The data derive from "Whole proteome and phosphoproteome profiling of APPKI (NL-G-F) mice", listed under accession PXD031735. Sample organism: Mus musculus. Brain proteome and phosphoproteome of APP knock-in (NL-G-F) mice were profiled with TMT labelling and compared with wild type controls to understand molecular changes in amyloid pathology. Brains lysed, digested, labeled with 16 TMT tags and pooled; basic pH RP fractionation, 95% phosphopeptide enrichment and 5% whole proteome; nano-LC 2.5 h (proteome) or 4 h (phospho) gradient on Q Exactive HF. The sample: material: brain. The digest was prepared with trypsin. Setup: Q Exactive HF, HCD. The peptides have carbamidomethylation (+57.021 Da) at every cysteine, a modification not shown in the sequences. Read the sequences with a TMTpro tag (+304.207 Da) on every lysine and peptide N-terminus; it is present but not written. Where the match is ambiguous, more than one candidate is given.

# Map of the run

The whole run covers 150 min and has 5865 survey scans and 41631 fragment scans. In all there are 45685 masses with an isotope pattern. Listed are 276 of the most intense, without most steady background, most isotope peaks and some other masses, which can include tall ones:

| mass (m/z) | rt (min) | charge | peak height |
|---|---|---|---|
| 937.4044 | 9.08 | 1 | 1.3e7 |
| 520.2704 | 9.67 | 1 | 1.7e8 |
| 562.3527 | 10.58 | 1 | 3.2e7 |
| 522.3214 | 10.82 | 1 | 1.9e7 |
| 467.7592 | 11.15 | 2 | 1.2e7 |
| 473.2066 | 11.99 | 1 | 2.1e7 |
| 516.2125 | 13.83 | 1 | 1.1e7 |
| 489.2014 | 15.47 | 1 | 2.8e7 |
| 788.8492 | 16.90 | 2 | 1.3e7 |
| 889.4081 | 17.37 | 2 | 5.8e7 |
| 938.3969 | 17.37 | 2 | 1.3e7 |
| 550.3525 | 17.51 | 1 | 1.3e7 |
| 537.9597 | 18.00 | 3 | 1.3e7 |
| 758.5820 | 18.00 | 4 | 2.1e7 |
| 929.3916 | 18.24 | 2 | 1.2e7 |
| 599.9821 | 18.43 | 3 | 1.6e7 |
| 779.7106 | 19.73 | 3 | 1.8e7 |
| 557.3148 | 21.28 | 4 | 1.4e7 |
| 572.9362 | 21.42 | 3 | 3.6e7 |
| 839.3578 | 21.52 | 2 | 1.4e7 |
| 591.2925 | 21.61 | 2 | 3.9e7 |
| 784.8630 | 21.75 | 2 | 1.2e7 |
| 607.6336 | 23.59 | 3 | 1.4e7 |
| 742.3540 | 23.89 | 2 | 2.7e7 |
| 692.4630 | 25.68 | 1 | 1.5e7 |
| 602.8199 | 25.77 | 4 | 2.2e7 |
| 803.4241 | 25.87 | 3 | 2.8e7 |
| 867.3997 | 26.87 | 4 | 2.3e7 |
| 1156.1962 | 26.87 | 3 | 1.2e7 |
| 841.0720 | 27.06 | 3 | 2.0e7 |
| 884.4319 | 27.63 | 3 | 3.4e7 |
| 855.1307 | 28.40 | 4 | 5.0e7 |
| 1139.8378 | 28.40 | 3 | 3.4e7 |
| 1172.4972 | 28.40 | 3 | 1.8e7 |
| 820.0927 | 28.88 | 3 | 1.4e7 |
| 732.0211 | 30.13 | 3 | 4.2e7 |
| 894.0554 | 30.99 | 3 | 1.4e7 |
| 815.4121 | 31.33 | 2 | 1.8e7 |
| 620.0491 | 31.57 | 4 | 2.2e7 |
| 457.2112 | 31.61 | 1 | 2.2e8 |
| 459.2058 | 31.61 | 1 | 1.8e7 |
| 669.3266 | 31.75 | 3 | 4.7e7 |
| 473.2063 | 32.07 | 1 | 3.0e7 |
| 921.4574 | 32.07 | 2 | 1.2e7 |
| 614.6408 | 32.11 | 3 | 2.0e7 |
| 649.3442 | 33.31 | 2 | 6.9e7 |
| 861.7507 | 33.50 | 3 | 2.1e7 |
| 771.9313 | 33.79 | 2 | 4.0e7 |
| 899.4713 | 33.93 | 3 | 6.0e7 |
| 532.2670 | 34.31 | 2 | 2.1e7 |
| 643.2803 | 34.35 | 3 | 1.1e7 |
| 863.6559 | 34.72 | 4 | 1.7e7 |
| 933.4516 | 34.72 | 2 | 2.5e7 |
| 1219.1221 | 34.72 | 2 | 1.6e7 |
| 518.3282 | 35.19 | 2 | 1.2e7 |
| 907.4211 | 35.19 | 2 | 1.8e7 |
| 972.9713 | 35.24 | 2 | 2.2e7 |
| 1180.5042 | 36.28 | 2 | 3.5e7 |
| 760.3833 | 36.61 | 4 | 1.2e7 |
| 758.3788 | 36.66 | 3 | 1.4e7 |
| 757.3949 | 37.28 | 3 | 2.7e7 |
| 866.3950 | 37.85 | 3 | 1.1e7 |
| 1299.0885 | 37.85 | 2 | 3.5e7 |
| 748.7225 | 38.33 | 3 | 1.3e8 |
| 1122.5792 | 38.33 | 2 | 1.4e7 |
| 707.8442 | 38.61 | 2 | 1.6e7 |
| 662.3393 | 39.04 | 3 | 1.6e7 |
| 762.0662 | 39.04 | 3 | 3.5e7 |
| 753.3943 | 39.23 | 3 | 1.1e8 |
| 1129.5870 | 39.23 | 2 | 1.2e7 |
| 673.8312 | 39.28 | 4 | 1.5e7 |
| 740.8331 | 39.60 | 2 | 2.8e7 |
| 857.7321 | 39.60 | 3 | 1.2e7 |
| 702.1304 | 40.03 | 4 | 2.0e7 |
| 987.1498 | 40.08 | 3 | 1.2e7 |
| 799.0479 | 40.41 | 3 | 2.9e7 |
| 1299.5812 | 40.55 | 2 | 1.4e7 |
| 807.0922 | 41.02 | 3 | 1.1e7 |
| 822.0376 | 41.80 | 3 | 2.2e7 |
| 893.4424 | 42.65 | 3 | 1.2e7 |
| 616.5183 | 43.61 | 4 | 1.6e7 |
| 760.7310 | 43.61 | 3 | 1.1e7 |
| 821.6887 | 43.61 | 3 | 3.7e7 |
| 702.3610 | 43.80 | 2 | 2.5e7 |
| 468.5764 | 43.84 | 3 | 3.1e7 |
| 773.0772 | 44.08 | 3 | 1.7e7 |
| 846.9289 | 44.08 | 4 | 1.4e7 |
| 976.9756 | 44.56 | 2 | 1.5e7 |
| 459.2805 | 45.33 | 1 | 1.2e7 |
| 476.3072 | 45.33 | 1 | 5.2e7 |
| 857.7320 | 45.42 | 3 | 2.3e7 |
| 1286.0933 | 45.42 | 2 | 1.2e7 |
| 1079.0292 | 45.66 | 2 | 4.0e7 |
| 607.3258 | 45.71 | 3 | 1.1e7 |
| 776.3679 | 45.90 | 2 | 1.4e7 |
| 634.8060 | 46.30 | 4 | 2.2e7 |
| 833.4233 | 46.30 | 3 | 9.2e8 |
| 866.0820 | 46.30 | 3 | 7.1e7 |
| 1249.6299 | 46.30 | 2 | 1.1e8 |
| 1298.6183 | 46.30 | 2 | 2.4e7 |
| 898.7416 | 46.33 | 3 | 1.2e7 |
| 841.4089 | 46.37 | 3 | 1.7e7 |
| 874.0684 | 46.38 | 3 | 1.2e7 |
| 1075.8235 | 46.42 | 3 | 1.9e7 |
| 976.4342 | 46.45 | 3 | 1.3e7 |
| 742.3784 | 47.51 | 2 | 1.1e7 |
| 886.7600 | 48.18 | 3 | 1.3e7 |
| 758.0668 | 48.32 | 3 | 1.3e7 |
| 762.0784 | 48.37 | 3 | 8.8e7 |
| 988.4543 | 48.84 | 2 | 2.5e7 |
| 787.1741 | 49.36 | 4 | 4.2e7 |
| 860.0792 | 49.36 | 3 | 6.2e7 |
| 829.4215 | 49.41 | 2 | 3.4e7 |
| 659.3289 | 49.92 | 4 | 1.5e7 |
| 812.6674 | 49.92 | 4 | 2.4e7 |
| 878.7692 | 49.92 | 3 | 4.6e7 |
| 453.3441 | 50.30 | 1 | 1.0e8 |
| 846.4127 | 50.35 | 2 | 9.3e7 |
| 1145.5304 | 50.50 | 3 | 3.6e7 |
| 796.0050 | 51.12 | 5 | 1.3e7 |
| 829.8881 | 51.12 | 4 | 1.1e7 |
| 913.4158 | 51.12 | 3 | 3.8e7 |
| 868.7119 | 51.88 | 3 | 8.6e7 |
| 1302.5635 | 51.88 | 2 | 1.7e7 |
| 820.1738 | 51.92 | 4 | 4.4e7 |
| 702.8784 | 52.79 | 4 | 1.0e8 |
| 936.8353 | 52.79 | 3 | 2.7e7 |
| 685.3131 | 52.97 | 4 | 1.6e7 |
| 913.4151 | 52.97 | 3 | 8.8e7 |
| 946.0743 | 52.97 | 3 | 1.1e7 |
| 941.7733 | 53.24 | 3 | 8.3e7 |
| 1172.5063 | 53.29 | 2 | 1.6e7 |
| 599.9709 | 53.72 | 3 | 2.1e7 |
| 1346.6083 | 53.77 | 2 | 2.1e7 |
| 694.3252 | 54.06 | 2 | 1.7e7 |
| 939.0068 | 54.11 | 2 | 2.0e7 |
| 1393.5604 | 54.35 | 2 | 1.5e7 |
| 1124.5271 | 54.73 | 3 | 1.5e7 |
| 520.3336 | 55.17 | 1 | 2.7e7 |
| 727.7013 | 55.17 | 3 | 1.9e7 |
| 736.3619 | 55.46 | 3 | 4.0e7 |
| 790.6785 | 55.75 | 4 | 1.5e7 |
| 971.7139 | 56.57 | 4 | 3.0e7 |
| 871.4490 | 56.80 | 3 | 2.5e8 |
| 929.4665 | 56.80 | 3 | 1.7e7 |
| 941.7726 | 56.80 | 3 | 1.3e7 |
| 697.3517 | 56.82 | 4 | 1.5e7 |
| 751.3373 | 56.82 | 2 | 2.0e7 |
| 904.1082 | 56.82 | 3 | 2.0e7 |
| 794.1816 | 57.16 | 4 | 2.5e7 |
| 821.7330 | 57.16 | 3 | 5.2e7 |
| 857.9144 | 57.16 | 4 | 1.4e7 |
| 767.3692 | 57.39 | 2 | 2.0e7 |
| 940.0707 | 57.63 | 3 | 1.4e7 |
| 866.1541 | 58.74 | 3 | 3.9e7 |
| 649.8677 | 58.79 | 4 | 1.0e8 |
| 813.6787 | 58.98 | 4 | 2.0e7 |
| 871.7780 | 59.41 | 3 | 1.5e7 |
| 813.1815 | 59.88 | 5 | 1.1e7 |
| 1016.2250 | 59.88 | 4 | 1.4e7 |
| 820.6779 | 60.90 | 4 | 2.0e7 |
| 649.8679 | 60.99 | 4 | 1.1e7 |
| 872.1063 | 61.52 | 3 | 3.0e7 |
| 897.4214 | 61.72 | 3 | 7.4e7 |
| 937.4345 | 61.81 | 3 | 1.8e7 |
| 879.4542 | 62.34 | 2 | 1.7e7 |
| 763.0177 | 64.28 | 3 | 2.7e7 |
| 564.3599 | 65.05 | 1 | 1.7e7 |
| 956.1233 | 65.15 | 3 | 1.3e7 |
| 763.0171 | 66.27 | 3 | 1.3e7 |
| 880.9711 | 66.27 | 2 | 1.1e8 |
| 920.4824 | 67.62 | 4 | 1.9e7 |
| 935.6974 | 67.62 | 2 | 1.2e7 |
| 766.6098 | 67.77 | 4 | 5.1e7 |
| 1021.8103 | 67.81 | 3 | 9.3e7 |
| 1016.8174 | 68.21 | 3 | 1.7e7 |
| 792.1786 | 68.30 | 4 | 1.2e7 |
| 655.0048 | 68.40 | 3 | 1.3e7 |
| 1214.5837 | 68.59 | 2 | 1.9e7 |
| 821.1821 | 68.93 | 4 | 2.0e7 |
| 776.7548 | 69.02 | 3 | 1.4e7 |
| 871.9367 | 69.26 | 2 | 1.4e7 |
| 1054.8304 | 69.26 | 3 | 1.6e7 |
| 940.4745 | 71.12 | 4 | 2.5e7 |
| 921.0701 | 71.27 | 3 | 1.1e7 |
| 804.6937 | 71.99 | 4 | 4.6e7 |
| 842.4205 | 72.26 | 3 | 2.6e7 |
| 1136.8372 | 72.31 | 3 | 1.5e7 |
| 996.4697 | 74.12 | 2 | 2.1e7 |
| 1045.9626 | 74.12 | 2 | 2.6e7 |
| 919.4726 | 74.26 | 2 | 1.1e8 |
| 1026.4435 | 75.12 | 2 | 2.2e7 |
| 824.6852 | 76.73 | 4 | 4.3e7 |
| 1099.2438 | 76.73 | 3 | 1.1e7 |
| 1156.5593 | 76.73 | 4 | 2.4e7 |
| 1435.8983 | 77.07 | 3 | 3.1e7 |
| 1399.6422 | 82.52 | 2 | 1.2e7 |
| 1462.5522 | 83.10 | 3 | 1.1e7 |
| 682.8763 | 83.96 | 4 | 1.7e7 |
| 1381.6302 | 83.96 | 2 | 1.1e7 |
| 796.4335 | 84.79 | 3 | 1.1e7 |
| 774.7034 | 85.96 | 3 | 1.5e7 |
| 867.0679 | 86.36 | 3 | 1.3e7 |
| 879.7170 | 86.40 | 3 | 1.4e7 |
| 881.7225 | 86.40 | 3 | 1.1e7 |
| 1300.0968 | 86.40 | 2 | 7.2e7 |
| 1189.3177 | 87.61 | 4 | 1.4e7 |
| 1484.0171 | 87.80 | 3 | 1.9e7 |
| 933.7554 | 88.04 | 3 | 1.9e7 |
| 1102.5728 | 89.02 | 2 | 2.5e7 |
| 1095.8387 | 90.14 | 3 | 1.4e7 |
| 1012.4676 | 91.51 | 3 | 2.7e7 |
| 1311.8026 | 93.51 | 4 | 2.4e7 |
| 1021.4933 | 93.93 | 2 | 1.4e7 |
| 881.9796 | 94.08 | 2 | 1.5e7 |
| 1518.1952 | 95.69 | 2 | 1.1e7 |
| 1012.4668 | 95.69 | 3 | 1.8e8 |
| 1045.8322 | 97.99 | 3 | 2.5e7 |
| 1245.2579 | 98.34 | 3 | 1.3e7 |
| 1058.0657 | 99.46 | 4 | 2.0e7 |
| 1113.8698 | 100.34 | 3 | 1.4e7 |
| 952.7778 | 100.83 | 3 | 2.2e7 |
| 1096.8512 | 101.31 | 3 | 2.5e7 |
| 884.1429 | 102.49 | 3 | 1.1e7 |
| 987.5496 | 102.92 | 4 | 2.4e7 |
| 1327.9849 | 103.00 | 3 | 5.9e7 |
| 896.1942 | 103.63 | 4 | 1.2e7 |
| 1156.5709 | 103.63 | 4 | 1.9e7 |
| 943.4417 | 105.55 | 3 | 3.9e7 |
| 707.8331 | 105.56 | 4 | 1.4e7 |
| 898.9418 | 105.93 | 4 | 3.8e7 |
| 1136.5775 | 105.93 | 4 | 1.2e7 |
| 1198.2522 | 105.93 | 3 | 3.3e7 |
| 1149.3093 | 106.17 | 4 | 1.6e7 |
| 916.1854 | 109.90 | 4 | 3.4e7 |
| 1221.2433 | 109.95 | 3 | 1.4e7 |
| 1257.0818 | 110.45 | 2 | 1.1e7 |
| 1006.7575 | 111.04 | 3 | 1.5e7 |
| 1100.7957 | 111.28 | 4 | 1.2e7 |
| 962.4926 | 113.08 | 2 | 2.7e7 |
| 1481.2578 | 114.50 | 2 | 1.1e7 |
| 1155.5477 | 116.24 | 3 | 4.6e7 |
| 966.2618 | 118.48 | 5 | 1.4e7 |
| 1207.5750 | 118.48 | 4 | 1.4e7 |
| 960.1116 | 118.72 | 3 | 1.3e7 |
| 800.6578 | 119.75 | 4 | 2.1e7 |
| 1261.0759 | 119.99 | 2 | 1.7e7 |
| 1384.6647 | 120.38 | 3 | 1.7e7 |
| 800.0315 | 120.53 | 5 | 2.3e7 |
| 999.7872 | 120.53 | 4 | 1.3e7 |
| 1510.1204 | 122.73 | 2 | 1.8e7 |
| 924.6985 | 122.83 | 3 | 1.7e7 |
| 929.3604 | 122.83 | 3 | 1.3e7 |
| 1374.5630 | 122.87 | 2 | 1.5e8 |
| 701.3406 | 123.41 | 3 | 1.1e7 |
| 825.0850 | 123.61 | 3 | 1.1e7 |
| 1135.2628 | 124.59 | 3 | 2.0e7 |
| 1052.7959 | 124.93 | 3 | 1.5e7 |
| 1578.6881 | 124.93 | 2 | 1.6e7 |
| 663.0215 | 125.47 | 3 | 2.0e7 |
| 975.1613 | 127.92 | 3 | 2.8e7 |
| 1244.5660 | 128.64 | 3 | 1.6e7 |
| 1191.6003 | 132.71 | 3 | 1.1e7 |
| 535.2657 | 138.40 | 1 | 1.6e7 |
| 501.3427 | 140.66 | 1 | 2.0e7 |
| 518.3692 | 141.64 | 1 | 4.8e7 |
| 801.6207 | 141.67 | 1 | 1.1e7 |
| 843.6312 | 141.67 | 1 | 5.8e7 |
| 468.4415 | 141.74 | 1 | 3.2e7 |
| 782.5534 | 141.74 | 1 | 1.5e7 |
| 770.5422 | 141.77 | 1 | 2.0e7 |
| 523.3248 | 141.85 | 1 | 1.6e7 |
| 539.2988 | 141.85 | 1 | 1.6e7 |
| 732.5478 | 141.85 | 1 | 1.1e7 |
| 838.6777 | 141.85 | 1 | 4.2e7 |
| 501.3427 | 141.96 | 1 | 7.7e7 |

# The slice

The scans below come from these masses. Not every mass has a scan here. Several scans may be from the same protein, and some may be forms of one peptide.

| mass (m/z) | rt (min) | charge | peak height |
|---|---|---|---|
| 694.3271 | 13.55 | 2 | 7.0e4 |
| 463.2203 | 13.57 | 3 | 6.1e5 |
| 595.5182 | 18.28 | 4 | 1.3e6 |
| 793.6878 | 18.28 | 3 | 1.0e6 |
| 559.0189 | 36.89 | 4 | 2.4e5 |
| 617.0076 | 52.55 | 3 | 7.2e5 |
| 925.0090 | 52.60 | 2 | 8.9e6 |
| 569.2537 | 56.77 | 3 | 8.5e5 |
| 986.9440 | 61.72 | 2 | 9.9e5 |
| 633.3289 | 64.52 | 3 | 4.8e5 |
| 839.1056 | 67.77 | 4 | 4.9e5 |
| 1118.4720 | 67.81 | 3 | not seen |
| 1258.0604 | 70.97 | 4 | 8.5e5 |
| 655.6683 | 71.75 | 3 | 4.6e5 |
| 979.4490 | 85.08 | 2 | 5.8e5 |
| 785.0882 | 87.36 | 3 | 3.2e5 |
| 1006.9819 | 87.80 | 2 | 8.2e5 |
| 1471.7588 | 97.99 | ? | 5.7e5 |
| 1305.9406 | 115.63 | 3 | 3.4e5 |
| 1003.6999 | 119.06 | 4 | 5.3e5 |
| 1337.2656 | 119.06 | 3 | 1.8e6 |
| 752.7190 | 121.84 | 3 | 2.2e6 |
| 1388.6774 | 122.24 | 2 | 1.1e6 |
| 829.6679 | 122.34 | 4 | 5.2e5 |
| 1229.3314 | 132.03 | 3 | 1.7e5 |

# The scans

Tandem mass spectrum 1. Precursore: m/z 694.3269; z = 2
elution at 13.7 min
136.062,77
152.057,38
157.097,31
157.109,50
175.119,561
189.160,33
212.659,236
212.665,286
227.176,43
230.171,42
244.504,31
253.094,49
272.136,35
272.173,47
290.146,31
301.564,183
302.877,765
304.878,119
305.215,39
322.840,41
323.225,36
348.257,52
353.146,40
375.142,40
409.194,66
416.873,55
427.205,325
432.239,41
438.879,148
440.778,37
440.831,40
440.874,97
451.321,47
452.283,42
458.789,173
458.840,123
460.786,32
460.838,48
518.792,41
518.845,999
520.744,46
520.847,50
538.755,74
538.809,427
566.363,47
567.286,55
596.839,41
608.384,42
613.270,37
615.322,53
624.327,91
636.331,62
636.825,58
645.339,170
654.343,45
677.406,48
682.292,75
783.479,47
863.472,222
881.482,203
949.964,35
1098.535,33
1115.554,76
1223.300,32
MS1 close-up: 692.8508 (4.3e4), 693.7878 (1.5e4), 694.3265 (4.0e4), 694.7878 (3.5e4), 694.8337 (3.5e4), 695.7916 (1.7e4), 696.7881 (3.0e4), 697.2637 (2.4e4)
Proposed peptide: FRS(ph)ADHDR 0.99
Source protein: Ras/Rap GTPase-activating protein SynGAP (Syngap1, F6SEU4)
Peak annotations:
- 157.109: y1-H2O
- 175.119: y1
- 272.136: y2-H2O
- 290.146: y2
- 305.215: intact tag
- 409.194: y3-H2O
- 427.205: y3
- 432.239: b5-H3PO4²⁺
- 452.283: b1
- 608.384: b2
- 613.270: y5
- 645.339: prec-H3PO4²⁺
- 677.406: b3-H3PO4
- 682.292: y6-H3PO4
- 863.472: b5-H3PO4
- 1115.554: b7-H3PO4

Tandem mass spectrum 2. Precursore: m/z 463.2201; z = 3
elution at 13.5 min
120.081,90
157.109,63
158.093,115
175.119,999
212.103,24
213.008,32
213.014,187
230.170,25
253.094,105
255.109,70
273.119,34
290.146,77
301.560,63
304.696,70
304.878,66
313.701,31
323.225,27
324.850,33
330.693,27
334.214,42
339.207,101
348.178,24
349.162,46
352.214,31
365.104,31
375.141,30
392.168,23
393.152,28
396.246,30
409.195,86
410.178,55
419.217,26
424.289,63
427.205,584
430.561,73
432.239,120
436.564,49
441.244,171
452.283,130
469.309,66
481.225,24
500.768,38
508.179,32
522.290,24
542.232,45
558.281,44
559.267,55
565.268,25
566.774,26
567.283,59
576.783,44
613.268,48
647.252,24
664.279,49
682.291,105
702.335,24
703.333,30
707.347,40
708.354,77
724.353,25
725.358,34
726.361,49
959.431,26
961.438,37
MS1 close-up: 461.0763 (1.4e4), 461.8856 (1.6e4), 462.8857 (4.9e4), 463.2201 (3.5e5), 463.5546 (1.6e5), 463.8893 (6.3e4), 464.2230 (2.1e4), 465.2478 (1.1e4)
The same neutral mass as scan 1, at another charge and at about the same time. The peaks in common include that scan's b1, y1, y2, y3 and y5.
Proposed peptide: FRS(ph)ADHDR 0.99
Source protein: Ras/Rap GTPase-activating protein SynGAP (Syngap1, F6SEU4)
Peak annotations:
- 120.081: imm(F)
- 157.109: y1-H2O
- 158.093: y1-NH3
- 175.119: y1
- 253.094: int. DH
- 273.119: y2-NH3
- 290.146: y2
- 304.696: b2²⁺
- 339.207: b3-H3PO4²⁺
- 409.195: y3-H2O
- 410.178: y3-NH3
- 424.289: a1
- 427.205: y3
- 430.561: prec-H3PO4³⁺
- 432.239: b5-H3PO4²⁺
- 452.283: b1
- 481.225: b5²⁺
- 500.768: b6-H3PO4²⁺
- 542.232: y4
- 558.281: b7-H3PO4²⁺
- 613.268: y5
- 682.291: y6-H3PO4
- 961.438: b5

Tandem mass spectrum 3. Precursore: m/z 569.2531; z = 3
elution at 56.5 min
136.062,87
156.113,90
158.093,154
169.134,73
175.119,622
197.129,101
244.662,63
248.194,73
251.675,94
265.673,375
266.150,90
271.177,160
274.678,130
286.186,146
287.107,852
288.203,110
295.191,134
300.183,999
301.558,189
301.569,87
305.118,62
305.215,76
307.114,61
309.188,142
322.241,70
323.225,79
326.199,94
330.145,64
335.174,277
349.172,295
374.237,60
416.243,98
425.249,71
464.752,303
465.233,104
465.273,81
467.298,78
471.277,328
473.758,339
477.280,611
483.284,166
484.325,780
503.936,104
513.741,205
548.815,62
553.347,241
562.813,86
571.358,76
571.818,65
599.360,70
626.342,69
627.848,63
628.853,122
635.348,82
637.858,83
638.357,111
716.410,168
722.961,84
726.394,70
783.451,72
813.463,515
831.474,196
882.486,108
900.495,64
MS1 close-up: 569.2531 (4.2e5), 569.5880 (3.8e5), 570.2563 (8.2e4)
Proposed peptide: none found

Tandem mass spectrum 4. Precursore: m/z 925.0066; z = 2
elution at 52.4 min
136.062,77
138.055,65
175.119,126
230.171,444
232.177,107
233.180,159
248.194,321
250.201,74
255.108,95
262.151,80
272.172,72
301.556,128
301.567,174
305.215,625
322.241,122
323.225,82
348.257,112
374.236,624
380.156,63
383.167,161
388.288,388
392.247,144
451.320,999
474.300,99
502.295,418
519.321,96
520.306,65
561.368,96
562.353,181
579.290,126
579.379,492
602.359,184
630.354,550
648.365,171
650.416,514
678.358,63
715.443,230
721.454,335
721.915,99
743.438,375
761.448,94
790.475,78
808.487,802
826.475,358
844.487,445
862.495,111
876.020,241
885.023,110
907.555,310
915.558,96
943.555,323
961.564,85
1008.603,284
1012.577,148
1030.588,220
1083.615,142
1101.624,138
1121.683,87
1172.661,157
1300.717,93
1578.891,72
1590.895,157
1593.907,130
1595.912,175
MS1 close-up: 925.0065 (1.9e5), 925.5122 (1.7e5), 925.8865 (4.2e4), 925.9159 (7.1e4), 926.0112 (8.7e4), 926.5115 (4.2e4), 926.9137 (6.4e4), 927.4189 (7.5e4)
Proposed peptide: S(ph)QQLTVSAAQK 0.65 / SQQLT(ph)VSAAQK 0.30
Source protein: Ras/Rap GTPase-activating protein SynGAP (Syngap1, F6SEU4)
Peak annotations (best match):
- 305.215: intact tag
- 451.320: y1
- 502.295: b2-H3PO4
- 561.368: y2-H2O
- 562.353: y2-NH3
- 579.379: y2
- 630.354: b3-H3PO4
- 650.416: y3
- 721.454: y4
- 743.438: b4-H3PO4
- 790.475: y5-H2O
- 808.487: y5
- 844.487: b5-H3PO4
- 876.020: prec-H3PO4²⁺
- 907.555: y6
- 943.555: b6-H3PO4
- 1008.603: y7
- 1030.588: b7-H3PO4
- 1101.624: b8-H3PO4
- 1121.683: y8
- 1172.661: b9-H3PO4
- 1300.717: b10-H3PO4

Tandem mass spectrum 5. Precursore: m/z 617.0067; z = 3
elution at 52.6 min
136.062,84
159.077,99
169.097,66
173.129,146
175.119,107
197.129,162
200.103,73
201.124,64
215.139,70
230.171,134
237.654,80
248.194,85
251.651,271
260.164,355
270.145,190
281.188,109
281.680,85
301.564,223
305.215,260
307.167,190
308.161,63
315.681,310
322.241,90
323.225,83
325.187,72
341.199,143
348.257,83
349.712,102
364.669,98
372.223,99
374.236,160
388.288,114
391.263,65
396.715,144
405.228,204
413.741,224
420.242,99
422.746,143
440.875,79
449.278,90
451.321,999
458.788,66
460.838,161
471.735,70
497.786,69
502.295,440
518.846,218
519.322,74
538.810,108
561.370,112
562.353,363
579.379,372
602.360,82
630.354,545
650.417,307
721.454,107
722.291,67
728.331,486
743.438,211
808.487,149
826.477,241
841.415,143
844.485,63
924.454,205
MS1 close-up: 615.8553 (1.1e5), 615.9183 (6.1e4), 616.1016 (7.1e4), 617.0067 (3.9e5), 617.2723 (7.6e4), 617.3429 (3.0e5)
Proposed peptide: S(ph)QQLTVSAAQK 0.99
Source protein: Ras/Rap GTPase-activating protein SynGAP (Syngap1, F6SEU4)
Peak annotations:
- 159.077: int. SA
- 173.129: int. TV-CO
- 197.129: int. LT-H2O
- 200.103: int. AQ
- 201.124: int. TV
- 215.139: int. LT
- 281.680: y2-NH3²⁺
- 305.215: intact tag
- 451.321: y1
- 502.295: b2-H3PO4
- 561.370: y2-H2O
- 562.353: y2-NH3
- 579.379: y2
- 630.354: b3-H3PO4
- 650.417: y3
- 721.454: y4
- 728.331: b3
- 743.438: b4-H3PO4
- 808.487: y5
- 841.415: b4
- 844.485: b5-H3PO4
- 924.454: b5-H2O

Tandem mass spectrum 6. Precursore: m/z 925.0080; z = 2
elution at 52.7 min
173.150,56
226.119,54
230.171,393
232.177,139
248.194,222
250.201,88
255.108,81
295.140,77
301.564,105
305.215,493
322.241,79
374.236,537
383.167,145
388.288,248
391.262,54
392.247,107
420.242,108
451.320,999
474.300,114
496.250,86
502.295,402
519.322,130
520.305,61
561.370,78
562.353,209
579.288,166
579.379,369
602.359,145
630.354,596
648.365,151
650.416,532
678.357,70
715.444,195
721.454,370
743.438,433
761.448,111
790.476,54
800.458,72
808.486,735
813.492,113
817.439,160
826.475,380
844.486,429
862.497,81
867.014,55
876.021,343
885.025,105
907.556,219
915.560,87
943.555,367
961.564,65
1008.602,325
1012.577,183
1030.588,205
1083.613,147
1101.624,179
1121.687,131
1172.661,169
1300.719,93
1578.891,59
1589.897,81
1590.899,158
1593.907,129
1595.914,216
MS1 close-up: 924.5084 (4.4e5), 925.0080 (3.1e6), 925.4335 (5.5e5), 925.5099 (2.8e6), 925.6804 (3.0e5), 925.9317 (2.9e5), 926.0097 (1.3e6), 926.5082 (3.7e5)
Same neutral mass as scan 5, in a different charge state and at about the same time. Shared peaks include that scan's y1, y2, y3, y4 and y5.
Proposed peptide: S(ph)QQLTVSAAQK 0.90 / SQQLT(ph)VSAAQK 0.05
Source protein: Ras/Rap GTPase-activating protein SynGAP (Syngap1, F6SEU4)
Peak annotations (best match):
- 305.215: intact tag
- 451.320: y1
- 502.295: b2-H3PO4
- 561.370: y2-H2O
- 562.353: y2-NH3
- 579.379: y2
- 630.354: b3-H3PO4
- 650.416: y3
- 721.454: y4
- 743.438: b4-H3PO4
- 790.476: y5-H2O
- 808.486: y5
- 844.486: b5-H3PO4
- 876.021: prec-H3PO4²⁺
- 907.556: y6
- 943.555: b6-H3PO4
- 1008.602: y7
- 1030.588: b7-H3PO4
- 1101.624: b8-H3PO4
- 1121.687: y8
- 1172.661: b9-H3PO4
- 1300.719: b10-H3PO4

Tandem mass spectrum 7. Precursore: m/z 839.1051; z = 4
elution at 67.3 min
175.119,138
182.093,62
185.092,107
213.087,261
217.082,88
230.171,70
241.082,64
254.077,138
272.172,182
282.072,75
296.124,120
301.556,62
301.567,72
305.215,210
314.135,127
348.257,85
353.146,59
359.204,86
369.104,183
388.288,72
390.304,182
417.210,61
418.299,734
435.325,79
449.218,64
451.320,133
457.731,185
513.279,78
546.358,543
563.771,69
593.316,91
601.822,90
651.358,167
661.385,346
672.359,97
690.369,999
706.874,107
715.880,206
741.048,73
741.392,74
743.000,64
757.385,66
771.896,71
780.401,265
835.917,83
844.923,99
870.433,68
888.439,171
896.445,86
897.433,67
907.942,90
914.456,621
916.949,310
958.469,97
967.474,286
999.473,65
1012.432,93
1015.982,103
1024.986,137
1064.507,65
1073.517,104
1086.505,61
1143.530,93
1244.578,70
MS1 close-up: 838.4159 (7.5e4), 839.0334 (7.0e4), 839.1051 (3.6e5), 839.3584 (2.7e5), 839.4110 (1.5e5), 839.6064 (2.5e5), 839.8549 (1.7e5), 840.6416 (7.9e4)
Proposed peptide: LQDS(ph)S(ph)DPDTGSEEEVSSRLS(ph)PPHSPR 0.75 / LQDS(ph)S(ph)DPDTGSEEEVSS(ph)RLSPPHSPR 0.10 / LQDS(ph)S(ph)DPDTGSEEEVS(ph)SRLSPPHSPR 0.10
Source protein: Rho guanine nucleotide exchange factor 2 (Arhgef2, Q60875)
Peak annotations (best match):
- 175.119: y1
- 185.092: int. SP
- 213.087: int. DP
- 217.082: int. DT
- 272.172: y2
- 296.124: int. PDT-H2O
- 305.215: intact tag
- 314.135: int. PDT
- 359.204: y3
- 390.304: a1
- 418.299: b1
- 546.358: b2
- 593.316: y5
- 601.822: y11-H3PO4²⁺
- 651.358: y12-H3PO4²⁺
- 661.385: b3
- 672.359: y6-H2O
- 690.369: y6
- 715.880: y13-H3PO4²⁺
- 780.401: y14-H3PO4²⁺
- 844.923: y15-H3PO4²⁺
- 888.439: y16-H3PO4²⁺
- 916.949: y17-H3PO4²⁺
- 967.474: y18-H3PO4²⁺
- 1012.432: b6-H3PO4
- 1024.986: y19-H3PO4²⁺
- 1073.517: y20-H3PO4²⁺

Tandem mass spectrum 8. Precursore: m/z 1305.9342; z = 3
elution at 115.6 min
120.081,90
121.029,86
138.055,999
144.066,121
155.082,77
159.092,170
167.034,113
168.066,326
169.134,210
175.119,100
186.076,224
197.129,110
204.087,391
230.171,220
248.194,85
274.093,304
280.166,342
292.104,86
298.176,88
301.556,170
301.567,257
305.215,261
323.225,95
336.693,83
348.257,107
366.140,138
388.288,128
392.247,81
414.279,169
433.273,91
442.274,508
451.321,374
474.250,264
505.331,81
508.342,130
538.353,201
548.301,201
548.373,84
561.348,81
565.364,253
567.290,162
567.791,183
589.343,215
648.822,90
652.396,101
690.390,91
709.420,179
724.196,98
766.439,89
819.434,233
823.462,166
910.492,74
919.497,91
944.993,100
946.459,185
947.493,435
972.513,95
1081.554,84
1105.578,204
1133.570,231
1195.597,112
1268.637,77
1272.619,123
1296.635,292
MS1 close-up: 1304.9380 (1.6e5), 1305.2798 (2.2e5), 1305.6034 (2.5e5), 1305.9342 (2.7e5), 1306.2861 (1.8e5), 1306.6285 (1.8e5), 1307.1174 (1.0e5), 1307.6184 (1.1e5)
Proposed peptide: HFTEQWYPVT(ph)LPTGSGGSGGMGSGGGGGSGGGSGGK selected as M+2 0.20 / HFTEQWYPVTLPT(ph)GSGGSGGMGSGGGGGSGGGSGGK selected as M+2 0.20 / HFTEQWYPVTLPTGSGGSGGMGS(ph)GGGGGSGGGSGGK selected as M+2 0.15 / HFTEQWYPVTLPTGSGGS(ph)GGMGSGGGGGSGGGSGGK selected as M+2 0.15
Source protein: Ras/Rap GTPase-activating protein SynGAP (Syngap1, F6SEU4), if the peptide is right
Peak annotations (best match):
- 120.081: imm(F)
- 159.092: imm(W)
- 169.134: int. PV-CO
- 197.129: int. PV
- 305.215: intact tag
- 336.693: b3-H2O²⁺
- 414.279: a1
- 442.274: b1
- 451.321: y1
- 474.250: b5²⁺
- 508.342: y2
- 561.348: a2
- 565.364: y3
- 567.290: b6²⁺
- 567.791: b6²⁺ iso1
- 589.343: b2
- 648.822: b7²⁺
- 652.396: y4
- 690.390: b3
- 709.420: y5
- 766.439: y6
- 819.434: b4
- 823.462: y7
- 910.492: y8
- 919.497: a5
- 947.493: b5
- 972.513: b14-H3PO4²⁺
- 1081.554: y11
- 1105.578: a6
- 1133.570: b6
- 1195.597: y13
- 1268.637: a7
- 1272.619: prec-H3PO4³⁺
- 1296.635: b7

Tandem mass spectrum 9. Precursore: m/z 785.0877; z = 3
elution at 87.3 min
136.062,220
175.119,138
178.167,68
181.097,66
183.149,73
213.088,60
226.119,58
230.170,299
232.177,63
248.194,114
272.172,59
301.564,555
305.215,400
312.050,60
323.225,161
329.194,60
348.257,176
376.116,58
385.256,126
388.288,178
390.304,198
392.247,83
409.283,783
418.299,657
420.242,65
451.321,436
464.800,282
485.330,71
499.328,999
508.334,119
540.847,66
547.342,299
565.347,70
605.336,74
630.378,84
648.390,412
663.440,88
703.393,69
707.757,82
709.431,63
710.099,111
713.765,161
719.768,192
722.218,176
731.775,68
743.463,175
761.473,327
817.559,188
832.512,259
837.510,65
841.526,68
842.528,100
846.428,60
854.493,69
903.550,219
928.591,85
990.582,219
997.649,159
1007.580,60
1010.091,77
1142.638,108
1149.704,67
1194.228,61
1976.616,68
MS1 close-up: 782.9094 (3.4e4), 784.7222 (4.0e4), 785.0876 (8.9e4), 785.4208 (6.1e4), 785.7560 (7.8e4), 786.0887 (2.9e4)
Proposed peptide: IETIAASST(ph)PT(ph)PIRK 0.85 / IETIAASS(ph)TPT(ph)PIRK 0.10
Source protein: Arf-GAP with GTPase, ANK repeat and PH domain-containing protein 3 (Agap3, Q8VHH5)
Peak annotations (best match):
- 305.215: intact tag
- 390.304: a1
- 409.283: y4²⁺
- 418.299: b1
- 451.321: y1
- 499.328: y6-H3PO4²⁺
- 547.342: b2
- 630.378: b3-H2O
- 648.390: b3
- 743.463: b4-H2O
- 761.473: b4
- 817.559: y4
- 832.512: b5
- 903.550: b6
- 990.582: b7
- 997.649: y6-H3PO4

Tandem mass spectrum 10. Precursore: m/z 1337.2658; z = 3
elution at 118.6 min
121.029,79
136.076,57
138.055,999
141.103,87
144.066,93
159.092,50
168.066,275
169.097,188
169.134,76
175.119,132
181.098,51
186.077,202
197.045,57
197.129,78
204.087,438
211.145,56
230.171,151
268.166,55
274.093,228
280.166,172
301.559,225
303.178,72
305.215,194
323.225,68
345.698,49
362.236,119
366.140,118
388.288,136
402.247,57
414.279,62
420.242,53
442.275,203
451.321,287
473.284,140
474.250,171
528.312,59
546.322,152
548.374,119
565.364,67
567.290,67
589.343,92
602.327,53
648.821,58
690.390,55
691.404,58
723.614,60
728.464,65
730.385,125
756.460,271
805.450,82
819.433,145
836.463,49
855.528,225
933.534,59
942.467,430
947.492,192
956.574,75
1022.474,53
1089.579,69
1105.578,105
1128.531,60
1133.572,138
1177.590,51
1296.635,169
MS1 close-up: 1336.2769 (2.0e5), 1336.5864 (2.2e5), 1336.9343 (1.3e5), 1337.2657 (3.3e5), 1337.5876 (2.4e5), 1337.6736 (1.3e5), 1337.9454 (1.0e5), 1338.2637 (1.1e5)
Proposed peptide: HFTEQWYPVTLPTGSGGSGGM(ox)GS(ph)GGGGGSGGGS(ph)GGK 0.25 / HFTEQWYPVTLPTGSGGS(ph)GGM(ox)GSGGGGGSGGGS(ph)GGK 0.20 / HFTEQWYPVTLPTGS(ph)GGSGGM(ox)GSGGGGGSGGGS(ph)GGK 0.20 / HFTEQWYPVT(ph)LPTGSGGSGGM(ox)GSGGGGGSGGGS(ph)GGK 0.10
Source protein: Ras/Rap GTPase-activating protein SynGAP (Syngap1, F6SEU4), if the peptide is right
Peak annotations (best match):
- 136.076: imm(Y)
- 159.092: imm(W)
- 305.215: intact tag
- 345.698: b3²⁺
- 414.279: a1
- 442.275: b1
- 451.321: y1
- 474.250: b5²⁺
- 565.364: y3
- 567.290: b6²⁺
- 589.343: b2
- 648.821: b7²⁺
- 690.390: b3
- 691.404: y5-H3PO4
- 805.450: y7-H3PO4
- 819.433: b4
- 947.492: b5
- 1105.578: a6
- 1133.572: b6
- 1177.590: y13-H3PO4
- 1296.635: b7

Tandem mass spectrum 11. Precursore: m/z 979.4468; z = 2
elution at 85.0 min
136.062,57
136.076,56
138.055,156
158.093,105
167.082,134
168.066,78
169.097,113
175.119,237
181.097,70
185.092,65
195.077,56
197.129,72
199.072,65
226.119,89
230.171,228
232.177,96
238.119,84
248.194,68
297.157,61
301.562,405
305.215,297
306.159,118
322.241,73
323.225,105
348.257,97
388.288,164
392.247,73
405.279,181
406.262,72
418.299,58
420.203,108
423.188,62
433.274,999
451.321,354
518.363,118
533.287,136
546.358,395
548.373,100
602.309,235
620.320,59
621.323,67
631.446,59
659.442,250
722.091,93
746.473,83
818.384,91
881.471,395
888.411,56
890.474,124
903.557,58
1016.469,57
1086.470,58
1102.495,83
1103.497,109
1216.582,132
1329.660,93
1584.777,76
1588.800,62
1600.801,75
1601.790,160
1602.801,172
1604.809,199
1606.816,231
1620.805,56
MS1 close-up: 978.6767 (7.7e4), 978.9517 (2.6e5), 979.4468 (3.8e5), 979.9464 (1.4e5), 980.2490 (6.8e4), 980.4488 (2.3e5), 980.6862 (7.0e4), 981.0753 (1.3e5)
Proposed peptide: QILSQS(ph)TDS(ph)LNMR selected as M+1 0.60 / QILSQS(ph)T(ph)DSLNMR selected as M+1 0.30
Source protein: Rho guanine nucleotide exchange factor 2 (Arhgef2, Q60875)
Peak annotations (best match):
- 158.093: y1-NH3
- 175.119: y1
- 305.215: intact tag
- 306.159: y2
- 405.279: a1
- 420.203: y3
- 433.274: b1
- 518.363: a2
- 533.287: y4
- 546.358: b2
- 602.309: y5-H3PO4
- 631.446: a3
- 659.442: b3
- 746.473: b4
- 818.384: y7-H3PO4

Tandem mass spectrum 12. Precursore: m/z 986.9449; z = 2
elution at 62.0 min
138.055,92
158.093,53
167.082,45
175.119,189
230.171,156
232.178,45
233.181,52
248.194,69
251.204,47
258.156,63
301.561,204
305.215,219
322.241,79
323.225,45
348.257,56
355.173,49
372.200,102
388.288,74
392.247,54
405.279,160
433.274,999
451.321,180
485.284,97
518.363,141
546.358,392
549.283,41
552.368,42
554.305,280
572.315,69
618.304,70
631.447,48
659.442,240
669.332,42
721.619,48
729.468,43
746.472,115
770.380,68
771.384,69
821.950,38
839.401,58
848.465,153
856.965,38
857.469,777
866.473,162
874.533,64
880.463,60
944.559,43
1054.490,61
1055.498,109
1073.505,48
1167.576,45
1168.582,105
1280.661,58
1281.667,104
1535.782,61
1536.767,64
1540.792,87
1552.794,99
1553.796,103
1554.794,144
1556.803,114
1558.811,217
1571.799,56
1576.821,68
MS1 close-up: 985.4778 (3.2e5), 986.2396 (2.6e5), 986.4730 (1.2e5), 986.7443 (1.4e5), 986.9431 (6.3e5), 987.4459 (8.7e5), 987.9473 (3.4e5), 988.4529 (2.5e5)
Proposed peptide: QILSQS(ph)TDS(ph)LNM(ox)R 0.60 / QILSQST(ph)DS(ph)LNM(ox)R 0.35
Source protein: Rho guanine nucleotide exchange factor 2 (Arhgef2, Q60875)
Peak annotations (best match):
- 158.093: y1-NH3
- 175.119: y1
- 258.156: y2-CH4SO
- 305.215: intact tag
- 372.200: y3-CH4SO
- 405.279: a1
- 433.274: b1
- 485.284: y4-CH4SO
- 518.363: a2
- 546.358: b2
- 549.283: y4
- 618.304: y5-H3PO4
- 631.447: a3
- 659.442: b3
- 746.472: b4
- 874.533: b5

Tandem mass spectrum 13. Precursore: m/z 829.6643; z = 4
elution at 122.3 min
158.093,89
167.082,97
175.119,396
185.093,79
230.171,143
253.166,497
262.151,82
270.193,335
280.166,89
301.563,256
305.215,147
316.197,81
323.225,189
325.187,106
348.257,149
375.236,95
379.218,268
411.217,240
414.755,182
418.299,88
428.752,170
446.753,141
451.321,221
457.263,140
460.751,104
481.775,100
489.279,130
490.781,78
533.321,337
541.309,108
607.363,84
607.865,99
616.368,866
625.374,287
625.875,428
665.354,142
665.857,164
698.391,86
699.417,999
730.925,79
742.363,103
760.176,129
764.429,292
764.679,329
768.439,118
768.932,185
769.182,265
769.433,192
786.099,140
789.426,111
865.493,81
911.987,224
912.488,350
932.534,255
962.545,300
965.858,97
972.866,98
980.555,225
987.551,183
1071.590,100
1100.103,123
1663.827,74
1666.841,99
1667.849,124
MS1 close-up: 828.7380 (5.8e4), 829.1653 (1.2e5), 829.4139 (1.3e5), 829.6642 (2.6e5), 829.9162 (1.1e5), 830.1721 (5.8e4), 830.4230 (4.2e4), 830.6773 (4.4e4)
Proposed peptide: M(ox)SRGS(ph)VGPAPSLSELDLRPPS(ph)PINLSR selected as M+2 0.50 / M(ox)S(ph)RGSVGPAPSLSELDLRPPS(ph)PINLSR selected as M+2 0.35
Source protein: Proline-rich transmembrane protein 3 (Prrt3, Q6PE13)
Peak annotations (best match):
- 158.093: y1-NH3
- 175.119: y1
- 262.151: y2
- 305.215: intact tag
- 325.187: int. PIN
- 375.236: y3
- 411.217: b5-H3PO4²⁺
- 460.751: b6-H3PO4²⁺
- 481.775: y9-H3PO4²⁺
- 489.279: y4
- 616.368: y11-H3PO4²⁺
- 665.354: y11²⁺
- 665.857: y11²⁺ iso1
- 699.417: y6
- 768.439: y7-H3PO4
- 865.493: y8-H3PO4
- 962.545: y9-H3PO4

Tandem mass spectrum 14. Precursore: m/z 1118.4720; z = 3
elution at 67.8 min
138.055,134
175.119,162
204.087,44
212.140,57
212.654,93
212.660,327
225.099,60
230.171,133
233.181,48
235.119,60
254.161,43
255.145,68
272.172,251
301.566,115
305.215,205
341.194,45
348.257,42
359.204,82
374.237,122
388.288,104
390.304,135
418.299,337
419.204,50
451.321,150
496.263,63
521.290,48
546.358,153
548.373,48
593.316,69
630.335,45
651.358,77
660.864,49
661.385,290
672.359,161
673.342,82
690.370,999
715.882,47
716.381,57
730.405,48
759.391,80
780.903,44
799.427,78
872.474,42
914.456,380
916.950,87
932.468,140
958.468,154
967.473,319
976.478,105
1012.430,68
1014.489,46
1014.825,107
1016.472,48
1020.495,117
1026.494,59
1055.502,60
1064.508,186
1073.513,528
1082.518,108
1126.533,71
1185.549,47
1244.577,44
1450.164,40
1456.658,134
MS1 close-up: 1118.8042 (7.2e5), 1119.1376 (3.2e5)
Proposed peptide: unidentified

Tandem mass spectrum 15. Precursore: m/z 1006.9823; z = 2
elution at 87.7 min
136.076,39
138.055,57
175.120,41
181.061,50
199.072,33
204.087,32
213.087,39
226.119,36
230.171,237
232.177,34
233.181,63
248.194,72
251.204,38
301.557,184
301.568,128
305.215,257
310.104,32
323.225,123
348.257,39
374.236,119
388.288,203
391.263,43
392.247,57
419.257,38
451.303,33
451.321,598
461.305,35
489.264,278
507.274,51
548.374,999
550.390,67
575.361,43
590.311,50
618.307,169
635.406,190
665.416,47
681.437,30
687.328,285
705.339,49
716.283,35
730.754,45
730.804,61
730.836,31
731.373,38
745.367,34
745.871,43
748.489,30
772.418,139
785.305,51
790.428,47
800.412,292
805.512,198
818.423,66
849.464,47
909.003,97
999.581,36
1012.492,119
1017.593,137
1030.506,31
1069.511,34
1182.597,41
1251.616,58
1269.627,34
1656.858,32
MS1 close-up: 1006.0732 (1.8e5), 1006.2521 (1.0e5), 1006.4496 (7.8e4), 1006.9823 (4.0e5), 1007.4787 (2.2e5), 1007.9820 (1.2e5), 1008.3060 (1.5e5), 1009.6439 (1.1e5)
Proposed peptide: S(ph)DES(ph)LPDGLSPK 0.99
Source protein: RING finger protein 214 (Rnf214, Q8BFU3)
Peak annotations:
- 213.087: int. PD
- 305.215: intact tag
- 451.321: y1
- 489.264: b2-H3PO4
- 548.374: y2
- 618.307: b3-H3PO4
- 635.406: y3
- 716.283: b3
- 748.489: y4
- 785.305: b4-H3PO4
- 805.512: y5
- 999.581: y7-H2O
- 1017.593: y7

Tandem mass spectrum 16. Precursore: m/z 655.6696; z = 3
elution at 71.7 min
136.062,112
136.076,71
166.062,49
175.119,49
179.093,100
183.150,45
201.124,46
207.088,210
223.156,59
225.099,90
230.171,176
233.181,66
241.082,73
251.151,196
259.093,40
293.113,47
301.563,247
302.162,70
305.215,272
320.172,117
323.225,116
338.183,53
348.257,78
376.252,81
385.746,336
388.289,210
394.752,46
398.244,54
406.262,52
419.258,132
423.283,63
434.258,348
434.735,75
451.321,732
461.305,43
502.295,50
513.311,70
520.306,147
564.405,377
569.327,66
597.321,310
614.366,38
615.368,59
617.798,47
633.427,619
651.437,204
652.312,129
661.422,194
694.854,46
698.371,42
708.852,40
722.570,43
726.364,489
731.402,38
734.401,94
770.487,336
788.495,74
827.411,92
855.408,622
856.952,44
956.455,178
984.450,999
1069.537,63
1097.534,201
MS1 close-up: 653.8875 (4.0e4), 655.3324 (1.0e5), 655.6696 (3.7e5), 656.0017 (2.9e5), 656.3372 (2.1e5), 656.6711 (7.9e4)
Proposed peptide: EYEEEIHS(ph)LK 0.99
Source protein: Ras/Rap GTPase-activating protein SynGAP (Syngap1, F6SEU4)
Peak annotations:
- 136.076: imm(Y)
- 223.156: int. IH-CO
- 241.082: int. EE-H2O
- 251.151: int. IH
- 259.093: int. EE
- 293.113: int. YE
- 305.215: intact tag
- 385.746: y4-H3PO4²⁺
- 406.262: a1
- 434.258: b1
- 434.735: y4²⁺
- 451.321: y1
- 564.405: y2
- 569.327: a2
- 597.321: b2
- 617.798: b7²⁺
- 633.427: y3-H3PO4
- 652.312: b8-H3PO4²⁺
- 698.371: a3
- 708.852: b9-H3PO4²⁺
- 726.364: b3
- 731.402: y3
- 770.487: y4-H3PO4
- 827.411: a4
- 855.408: b4
- 956.455: a5
- 984.450: b5
- 1069.537: a6
- 1097.534: b6

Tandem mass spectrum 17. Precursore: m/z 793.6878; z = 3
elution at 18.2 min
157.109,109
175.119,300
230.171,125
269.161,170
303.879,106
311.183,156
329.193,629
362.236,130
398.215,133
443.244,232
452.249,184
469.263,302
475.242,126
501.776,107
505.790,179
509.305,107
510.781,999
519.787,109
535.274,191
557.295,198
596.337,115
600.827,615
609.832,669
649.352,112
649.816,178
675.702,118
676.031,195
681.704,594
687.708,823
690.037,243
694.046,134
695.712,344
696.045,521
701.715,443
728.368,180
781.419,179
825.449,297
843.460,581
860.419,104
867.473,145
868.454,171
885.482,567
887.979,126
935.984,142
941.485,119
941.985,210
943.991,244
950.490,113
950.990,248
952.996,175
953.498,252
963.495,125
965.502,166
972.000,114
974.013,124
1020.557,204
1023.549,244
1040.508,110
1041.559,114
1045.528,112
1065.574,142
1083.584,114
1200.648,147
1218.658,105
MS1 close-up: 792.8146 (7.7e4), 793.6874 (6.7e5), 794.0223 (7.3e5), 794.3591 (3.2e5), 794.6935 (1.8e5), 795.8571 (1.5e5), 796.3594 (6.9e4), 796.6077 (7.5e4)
Proposed peptide: GFSGQRT(ph)PT(ph)PPRHS(ph)PGR 0.98
Source protein: Rootletin (Crocc, Q8CJ40)
Peak annotations:
- 157.109: y1-H2O
- 175.119: y1
- 311.183: y3-H2O
- 329.193: y3
- 362.236: b1
- 398.215: y4-H3PO4
- 443.244: y8-H3PO4²⁺
- 469.263: b6²⁺
- 509.305: b2
- 510.781: b7-H3PO4²⁺
- 535.274: y5-H3PO4
- 596.337: b3
- 649.816: b9-H3PO4²⁺
- 781.419: b5
- 885.482: y8-H3PO4
- 1020.557: b7-H3PO4

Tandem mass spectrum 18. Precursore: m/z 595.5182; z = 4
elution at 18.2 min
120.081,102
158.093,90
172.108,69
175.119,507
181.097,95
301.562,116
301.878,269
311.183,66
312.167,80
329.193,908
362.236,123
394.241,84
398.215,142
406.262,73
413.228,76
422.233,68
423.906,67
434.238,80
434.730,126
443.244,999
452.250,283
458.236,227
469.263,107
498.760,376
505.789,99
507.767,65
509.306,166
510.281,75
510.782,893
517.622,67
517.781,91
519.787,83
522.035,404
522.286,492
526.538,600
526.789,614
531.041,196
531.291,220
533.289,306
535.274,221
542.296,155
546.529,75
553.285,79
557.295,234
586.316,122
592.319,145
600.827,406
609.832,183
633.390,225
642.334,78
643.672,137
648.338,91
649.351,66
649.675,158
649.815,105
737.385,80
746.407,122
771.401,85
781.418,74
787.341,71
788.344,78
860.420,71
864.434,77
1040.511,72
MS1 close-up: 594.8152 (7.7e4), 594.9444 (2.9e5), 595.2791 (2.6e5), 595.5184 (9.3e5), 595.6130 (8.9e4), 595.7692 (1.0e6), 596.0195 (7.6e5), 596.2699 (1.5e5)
The same neutral mass and time as scan 17, whose b2, b5, b6²⁺ and y3 recur. So it is probably the same peptide, though this scan can't settle it alone.
Proposed peptide: no confident match

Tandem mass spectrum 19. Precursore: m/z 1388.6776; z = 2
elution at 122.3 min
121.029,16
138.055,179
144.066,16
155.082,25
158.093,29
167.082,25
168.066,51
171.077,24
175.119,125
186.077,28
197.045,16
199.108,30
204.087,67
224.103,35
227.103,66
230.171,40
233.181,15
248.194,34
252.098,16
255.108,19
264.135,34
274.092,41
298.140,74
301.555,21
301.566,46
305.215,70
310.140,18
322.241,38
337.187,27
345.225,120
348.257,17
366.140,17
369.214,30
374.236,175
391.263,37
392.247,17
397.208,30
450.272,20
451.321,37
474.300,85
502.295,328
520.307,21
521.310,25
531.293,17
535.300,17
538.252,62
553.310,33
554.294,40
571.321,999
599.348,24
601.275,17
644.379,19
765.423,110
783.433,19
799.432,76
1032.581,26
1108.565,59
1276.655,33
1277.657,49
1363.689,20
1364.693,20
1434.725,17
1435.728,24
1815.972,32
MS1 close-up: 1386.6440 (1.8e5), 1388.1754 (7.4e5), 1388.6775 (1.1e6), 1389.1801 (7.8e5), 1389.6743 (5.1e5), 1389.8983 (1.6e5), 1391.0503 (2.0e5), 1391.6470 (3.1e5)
Proposed peptide: S(ph)QPPS(ph)PGLIASPAPPDLDPEAVR selected as M+1 0.60 / SQPPS(ph)PGLIAS(ph)PAPPDLDPEAVR selected as M+1 0.25
Source protein: Rootletin (Crocc, Q8CJ40)
Peak annotations (best match):
- 155.082: int. PG
- 158.093: y1-NH3
- 175.119: y1
- 199.108: int. PE-CO
- 227.103: int. PE
- 298.140: int. PEA
- 305.215: intact tag
- 310.140: int. PPD
- 345.225: y3
- 369.214: int. IASP
- 397.208: int. PEAV
- 502.295: b2-H3PO4
- 538.252: int. PPDLD
- 553.310: y5-H2O
- 554.294: y5-NH3
- 571.321: y5
- 599.348: b3-H3PO4
- 799.432: y7
- 1108.565: y10
- 1276.655: y12
- 1277.657: y12 iso1
- 1363.689: y13
- 1364.693: y13 iso1
- 1434.725: y14
- 1435.728: y14 iso1

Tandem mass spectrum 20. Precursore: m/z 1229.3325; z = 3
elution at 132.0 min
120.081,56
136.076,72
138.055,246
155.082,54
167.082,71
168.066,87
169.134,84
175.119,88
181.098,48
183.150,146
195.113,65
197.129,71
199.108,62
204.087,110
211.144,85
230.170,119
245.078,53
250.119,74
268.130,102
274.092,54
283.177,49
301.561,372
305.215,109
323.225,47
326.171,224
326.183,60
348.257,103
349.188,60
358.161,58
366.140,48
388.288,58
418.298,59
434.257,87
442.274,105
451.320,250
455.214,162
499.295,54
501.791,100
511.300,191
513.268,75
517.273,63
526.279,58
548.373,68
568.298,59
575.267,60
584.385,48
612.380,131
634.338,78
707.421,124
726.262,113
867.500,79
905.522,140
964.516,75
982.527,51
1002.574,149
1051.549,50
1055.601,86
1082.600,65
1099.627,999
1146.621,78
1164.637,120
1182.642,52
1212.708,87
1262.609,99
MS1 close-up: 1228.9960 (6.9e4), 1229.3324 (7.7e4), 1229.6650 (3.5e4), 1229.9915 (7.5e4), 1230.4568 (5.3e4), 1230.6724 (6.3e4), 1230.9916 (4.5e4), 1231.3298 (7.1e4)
Proposed peptide: HGLSS(ph)VDSLPLDELPSTVQLLPPPTPVPAPAR selected as M+1 0.40 / HGLS(ph)SVDSLPLDELPSTVQLLPPPTPVPAPAR selected as M+1 0.40 / HGLSSVDS(ph)LPLDELPSTVQLLPPPTPVPAPAR selected as M+1 0.05
Source protein: Proline-rich transmembrane protein 3 (Prrt3, Q6PE13)
Peak annotations (best match):
- 175.119: y1
- 305.215: intact tag
- 326.171: int. PLD
- 326.183: y3-NH3
- 358.161: int. LDE
- 434.257: b6-H3PO4²⁺
- 442.274: b1
- 455.214: int. PLDE
- 499.295: b2
- 501.791: y10²⁺
- 511.300: y5
- 513.268: int. PSTVQ
- 568.298: int. PLDEL
- 575.267: b8-H2O²⁺
- 584.385: a3
- 612.380: b3
- 707.421: y7
- 867.500: b6-H3PO4
- 905.522: y9
- 982.527: b7-H3PO4
- 1002.574: y10
- 1082.600: y11-NH3
- 1099.627: y11
- 1182.642: b9-H3PO4
- 1212.708: y12
- 1262.609: b9-H2O

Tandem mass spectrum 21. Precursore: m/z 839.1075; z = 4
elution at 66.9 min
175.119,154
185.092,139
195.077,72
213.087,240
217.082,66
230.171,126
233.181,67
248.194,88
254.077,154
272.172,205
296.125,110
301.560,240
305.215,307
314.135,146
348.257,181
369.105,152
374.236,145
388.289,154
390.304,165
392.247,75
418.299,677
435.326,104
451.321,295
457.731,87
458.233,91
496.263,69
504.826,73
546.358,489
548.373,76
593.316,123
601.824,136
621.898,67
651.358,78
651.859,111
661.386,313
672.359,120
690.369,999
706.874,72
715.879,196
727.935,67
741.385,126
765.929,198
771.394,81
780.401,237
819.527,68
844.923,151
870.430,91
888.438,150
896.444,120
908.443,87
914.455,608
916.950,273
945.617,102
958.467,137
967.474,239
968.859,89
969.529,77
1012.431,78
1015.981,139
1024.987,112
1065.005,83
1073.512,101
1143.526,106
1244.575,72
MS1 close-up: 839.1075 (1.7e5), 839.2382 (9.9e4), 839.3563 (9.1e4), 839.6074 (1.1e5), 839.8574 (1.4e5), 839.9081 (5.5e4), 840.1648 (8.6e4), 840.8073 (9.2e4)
Proposed peptide: LQDS(ph)S(ph)DPDTGSEEEVSSRLS(ph)PPHSPR 0.75 / LQDS(ph)S(ph)DPDTGSEEEVSS(ph)RLSPPHSPR 0.10 / LQDS(ph)S(ph)DPDTGSEEEVS(ph)SRLSPPHSPR 0.10
Source protein: Rho guanine nucleotide exchange factor 2 (Arhgef2, Q60875)
Peak annotations (best match):
- 175.119: y1
- 185.092: int. SP
- 213.087: int. DP
- 217.082: int. DT
- 272.172: y2
- 296.125: int. PDT-H2O
- 305.215: intact tag
- 314.135: int. PDT
- 390.304: a1
- 418.299: b1
- 496.263: y4
- 546.358: b2
- 593.316: y5
- 601.824: y11-H3PO4²⁺
- 651.358: y12-H3PO4²⁺
- 651.859: y12-H3PO4²⁺ iso1
- 661.386: b3
- 672.359: y6-H2O
- 690.369: y6
- 715.879: y13-H3PO4²⁺
- 780.401: y14-H3PO4²⁺
- 844.923: y15-H3PO4²⁺
- 888.438: y16-H3PO4²⁺
- 916.950: y17-H3PO4²⁺
- 967.474: y18-H3PO4²⁺
- 1012.431: b6-H3PO4
- 1024.987: y19-H3PO4²⁺
- 1073.512: y20-H3PO4²⁺

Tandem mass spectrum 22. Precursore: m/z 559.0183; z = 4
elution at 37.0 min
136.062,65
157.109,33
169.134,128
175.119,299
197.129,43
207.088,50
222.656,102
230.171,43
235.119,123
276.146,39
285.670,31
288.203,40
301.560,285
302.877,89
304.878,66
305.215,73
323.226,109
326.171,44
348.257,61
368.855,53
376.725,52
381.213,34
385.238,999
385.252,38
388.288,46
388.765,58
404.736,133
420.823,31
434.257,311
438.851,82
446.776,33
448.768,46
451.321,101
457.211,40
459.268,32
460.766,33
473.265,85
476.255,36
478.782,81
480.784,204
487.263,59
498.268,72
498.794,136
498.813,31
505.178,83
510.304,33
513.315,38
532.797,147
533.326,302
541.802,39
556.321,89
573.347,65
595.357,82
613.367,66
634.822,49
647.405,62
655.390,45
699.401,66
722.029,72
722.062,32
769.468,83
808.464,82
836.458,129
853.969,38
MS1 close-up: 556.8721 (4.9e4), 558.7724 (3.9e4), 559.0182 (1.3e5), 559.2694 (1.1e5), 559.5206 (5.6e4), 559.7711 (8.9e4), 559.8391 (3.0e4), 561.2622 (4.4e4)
Proposed peptide: EVPS(ph)HHPT(ph)DPVELRR 0.99
Source protein: Receptor-type tyrosine-protein phosphatase delta (Ptprd, Q64487)
Peak annotations:
- 157.109: y1-H2O
- 169.134: int. VP-CO
- 175.119: y1
- 197.129: int. VP
- 222.656: y3²⁺
- 235.119: int. HP
- 305.215: intact tag
- 326.171: int. PVE
- 376.725: y6-NH3²⁺
- 385.238: y6²⁺
- 434.257: b1
- 487.263: b6-H3PO4²⁺
- 532.797: y9-H3PO4²⁺
- 533.326: b2
- 556.321: y4-NH3
- 573.347: y4
- 595.357: int. PVELR
- 655.390: y5-NH3
- 699.401: b4-H3PO4
- 769.468: y6
- 836.458: b5-H3PO4

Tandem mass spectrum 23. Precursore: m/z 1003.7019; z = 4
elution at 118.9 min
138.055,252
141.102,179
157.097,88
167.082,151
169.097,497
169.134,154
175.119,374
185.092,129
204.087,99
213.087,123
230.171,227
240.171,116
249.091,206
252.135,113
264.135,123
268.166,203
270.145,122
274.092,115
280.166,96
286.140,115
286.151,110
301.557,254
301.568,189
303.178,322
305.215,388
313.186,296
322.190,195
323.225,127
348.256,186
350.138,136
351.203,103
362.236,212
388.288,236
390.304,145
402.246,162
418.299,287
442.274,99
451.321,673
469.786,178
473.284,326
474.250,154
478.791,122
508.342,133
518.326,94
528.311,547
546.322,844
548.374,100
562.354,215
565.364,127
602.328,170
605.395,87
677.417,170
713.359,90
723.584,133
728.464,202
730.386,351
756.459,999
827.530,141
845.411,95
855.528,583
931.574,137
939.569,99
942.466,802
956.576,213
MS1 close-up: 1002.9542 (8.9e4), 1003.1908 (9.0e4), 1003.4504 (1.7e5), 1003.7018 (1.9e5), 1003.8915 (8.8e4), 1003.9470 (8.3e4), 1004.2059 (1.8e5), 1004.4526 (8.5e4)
Proposed peptide: no confident match

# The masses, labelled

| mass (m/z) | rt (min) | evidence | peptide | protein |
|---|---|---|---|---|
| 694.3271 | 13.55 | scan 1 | FRS(ph)ADHDR | Syngap1 |
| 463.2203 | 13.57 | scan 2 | FRS(ph)ADHDR | Syngap1 |
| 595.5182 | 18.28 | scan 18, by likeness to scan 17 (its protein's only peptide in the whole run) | GFSGQRT(ph)PT(ph)PPRHS(ph)PGR | Crocc (rests on one peptide) |
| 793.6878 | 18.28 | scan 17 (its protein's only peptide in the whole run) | GFSGQRT(ph)PT(ph)PPRHS(ph)PGR | Crocc (rests on one peptide) |
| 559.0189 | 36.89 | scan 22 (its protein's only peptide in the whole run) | EVPS(ph)HHPT(ph)DPVELRR | Ptprd (rests on one peptide) |
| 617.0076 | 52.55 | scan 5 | S(ph)QQLTVSAAQK | Syngap1 |
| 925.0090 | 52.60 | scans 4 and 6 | S(ph)QQLTVSAAQK (site uncertain) | Syngap1 |
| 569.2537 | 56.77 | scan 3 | unlabelled | - |
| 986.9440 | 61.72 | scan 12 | QILSQS(ph)TDS(ph)LNM(ox)R (site uncertain) | Arhgef2 |
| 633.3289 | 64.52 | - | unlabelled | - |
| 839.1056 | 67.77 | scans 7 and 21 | LQDS(ph)S(ph)DPDTGSEEEVSSRLS(ph)PPHSPR (site uncertain) | Arhgef2 |
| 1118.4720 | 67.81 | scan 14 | unlabelled | - |
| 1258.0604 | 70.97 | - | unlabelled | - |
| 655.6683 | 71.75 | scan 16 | EYEEEIHS(ph)LK | Syngap1 |
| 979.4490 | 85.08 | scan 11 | QILSQS(ph)TDS(ph)LNMR selected as M+1 (site uncertain) | Arhgef2 |
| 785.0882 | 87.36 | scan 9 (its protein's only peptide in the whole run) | IETIAASST(ph)PT(ph)PIRK (site uncertain) | Agap3 (rests on one peptide) |
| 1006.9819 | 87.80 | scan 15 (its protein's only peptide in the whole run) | S(ph)DES(ph)LPDGLSPK | Rnf214 (rests on one peptide) |
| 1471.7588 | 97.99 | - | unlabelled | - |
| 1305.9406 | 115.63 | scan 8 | HFTEQWYPVT(ph)LPTGSGGSGGMGSGGGGGSGGGSGGK selected as M+2 (only a guess) | Syngap1, if the peptide is right |
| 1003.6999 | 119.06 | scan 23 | unlabelled | - |
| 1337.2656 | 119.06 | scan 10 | HFTEQWYPVTLPTGSGGSGGM(ox)GS(ph)GGGGGSGGGS(ph)GGK (only a guess) | Syngap1, if the peptide is right |
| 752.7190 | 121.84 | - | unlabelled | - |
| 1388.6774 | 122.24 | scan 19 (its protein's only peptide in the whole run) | S(ph)QPPS(ph)PGLIASPAPPDLDPEAVR selected as M+1 (site uncertain) | Crocc (rests on one peptide) |
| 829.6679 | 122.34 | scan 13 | M(ox)SRGS(ph)VGPAPSLSELDLRPPS(ph)PINLSR selected as M+2 (site uncertain) | Prrt3 |
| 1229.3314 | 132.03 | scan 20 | HGLSS(ph)VDSLPLDELPSTVQLLPPPTPVPAPAR selected as M+1 (site uncertain) | Prrt3 |

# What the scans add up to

- Scans 1, 2, 4, 5, 6 and 16: 3 peptides of Ras/Rap GTPase-activating protein SynGAP (Syngap1, F6SEU4). These scans cover residues 163-170, 1070-1080 and 1194-1203 of its 1340 residues. Scans 8 and 10 may belong here too.
- Scans 7, 11, 12 and 21: 2 peptides of Rho guanine nucleotide exchange factor 2 (Arhgef2, Q60875). These scans cover residues 169-181 and 936-961 of its 985 residues.
- Scans 13 and 20: 2 peptides of Proline-rich transmembrane protein 3 (Prrt3, Q6PE13). These scans cover residues 779-805 and 913-944 of its 971 residues.
- Scans 17 and 19: 2 peptides of Rootletin (Crocc, Q8CJ40). These scans cover residues 488-504 and 1479-1501 of its 2009 residues.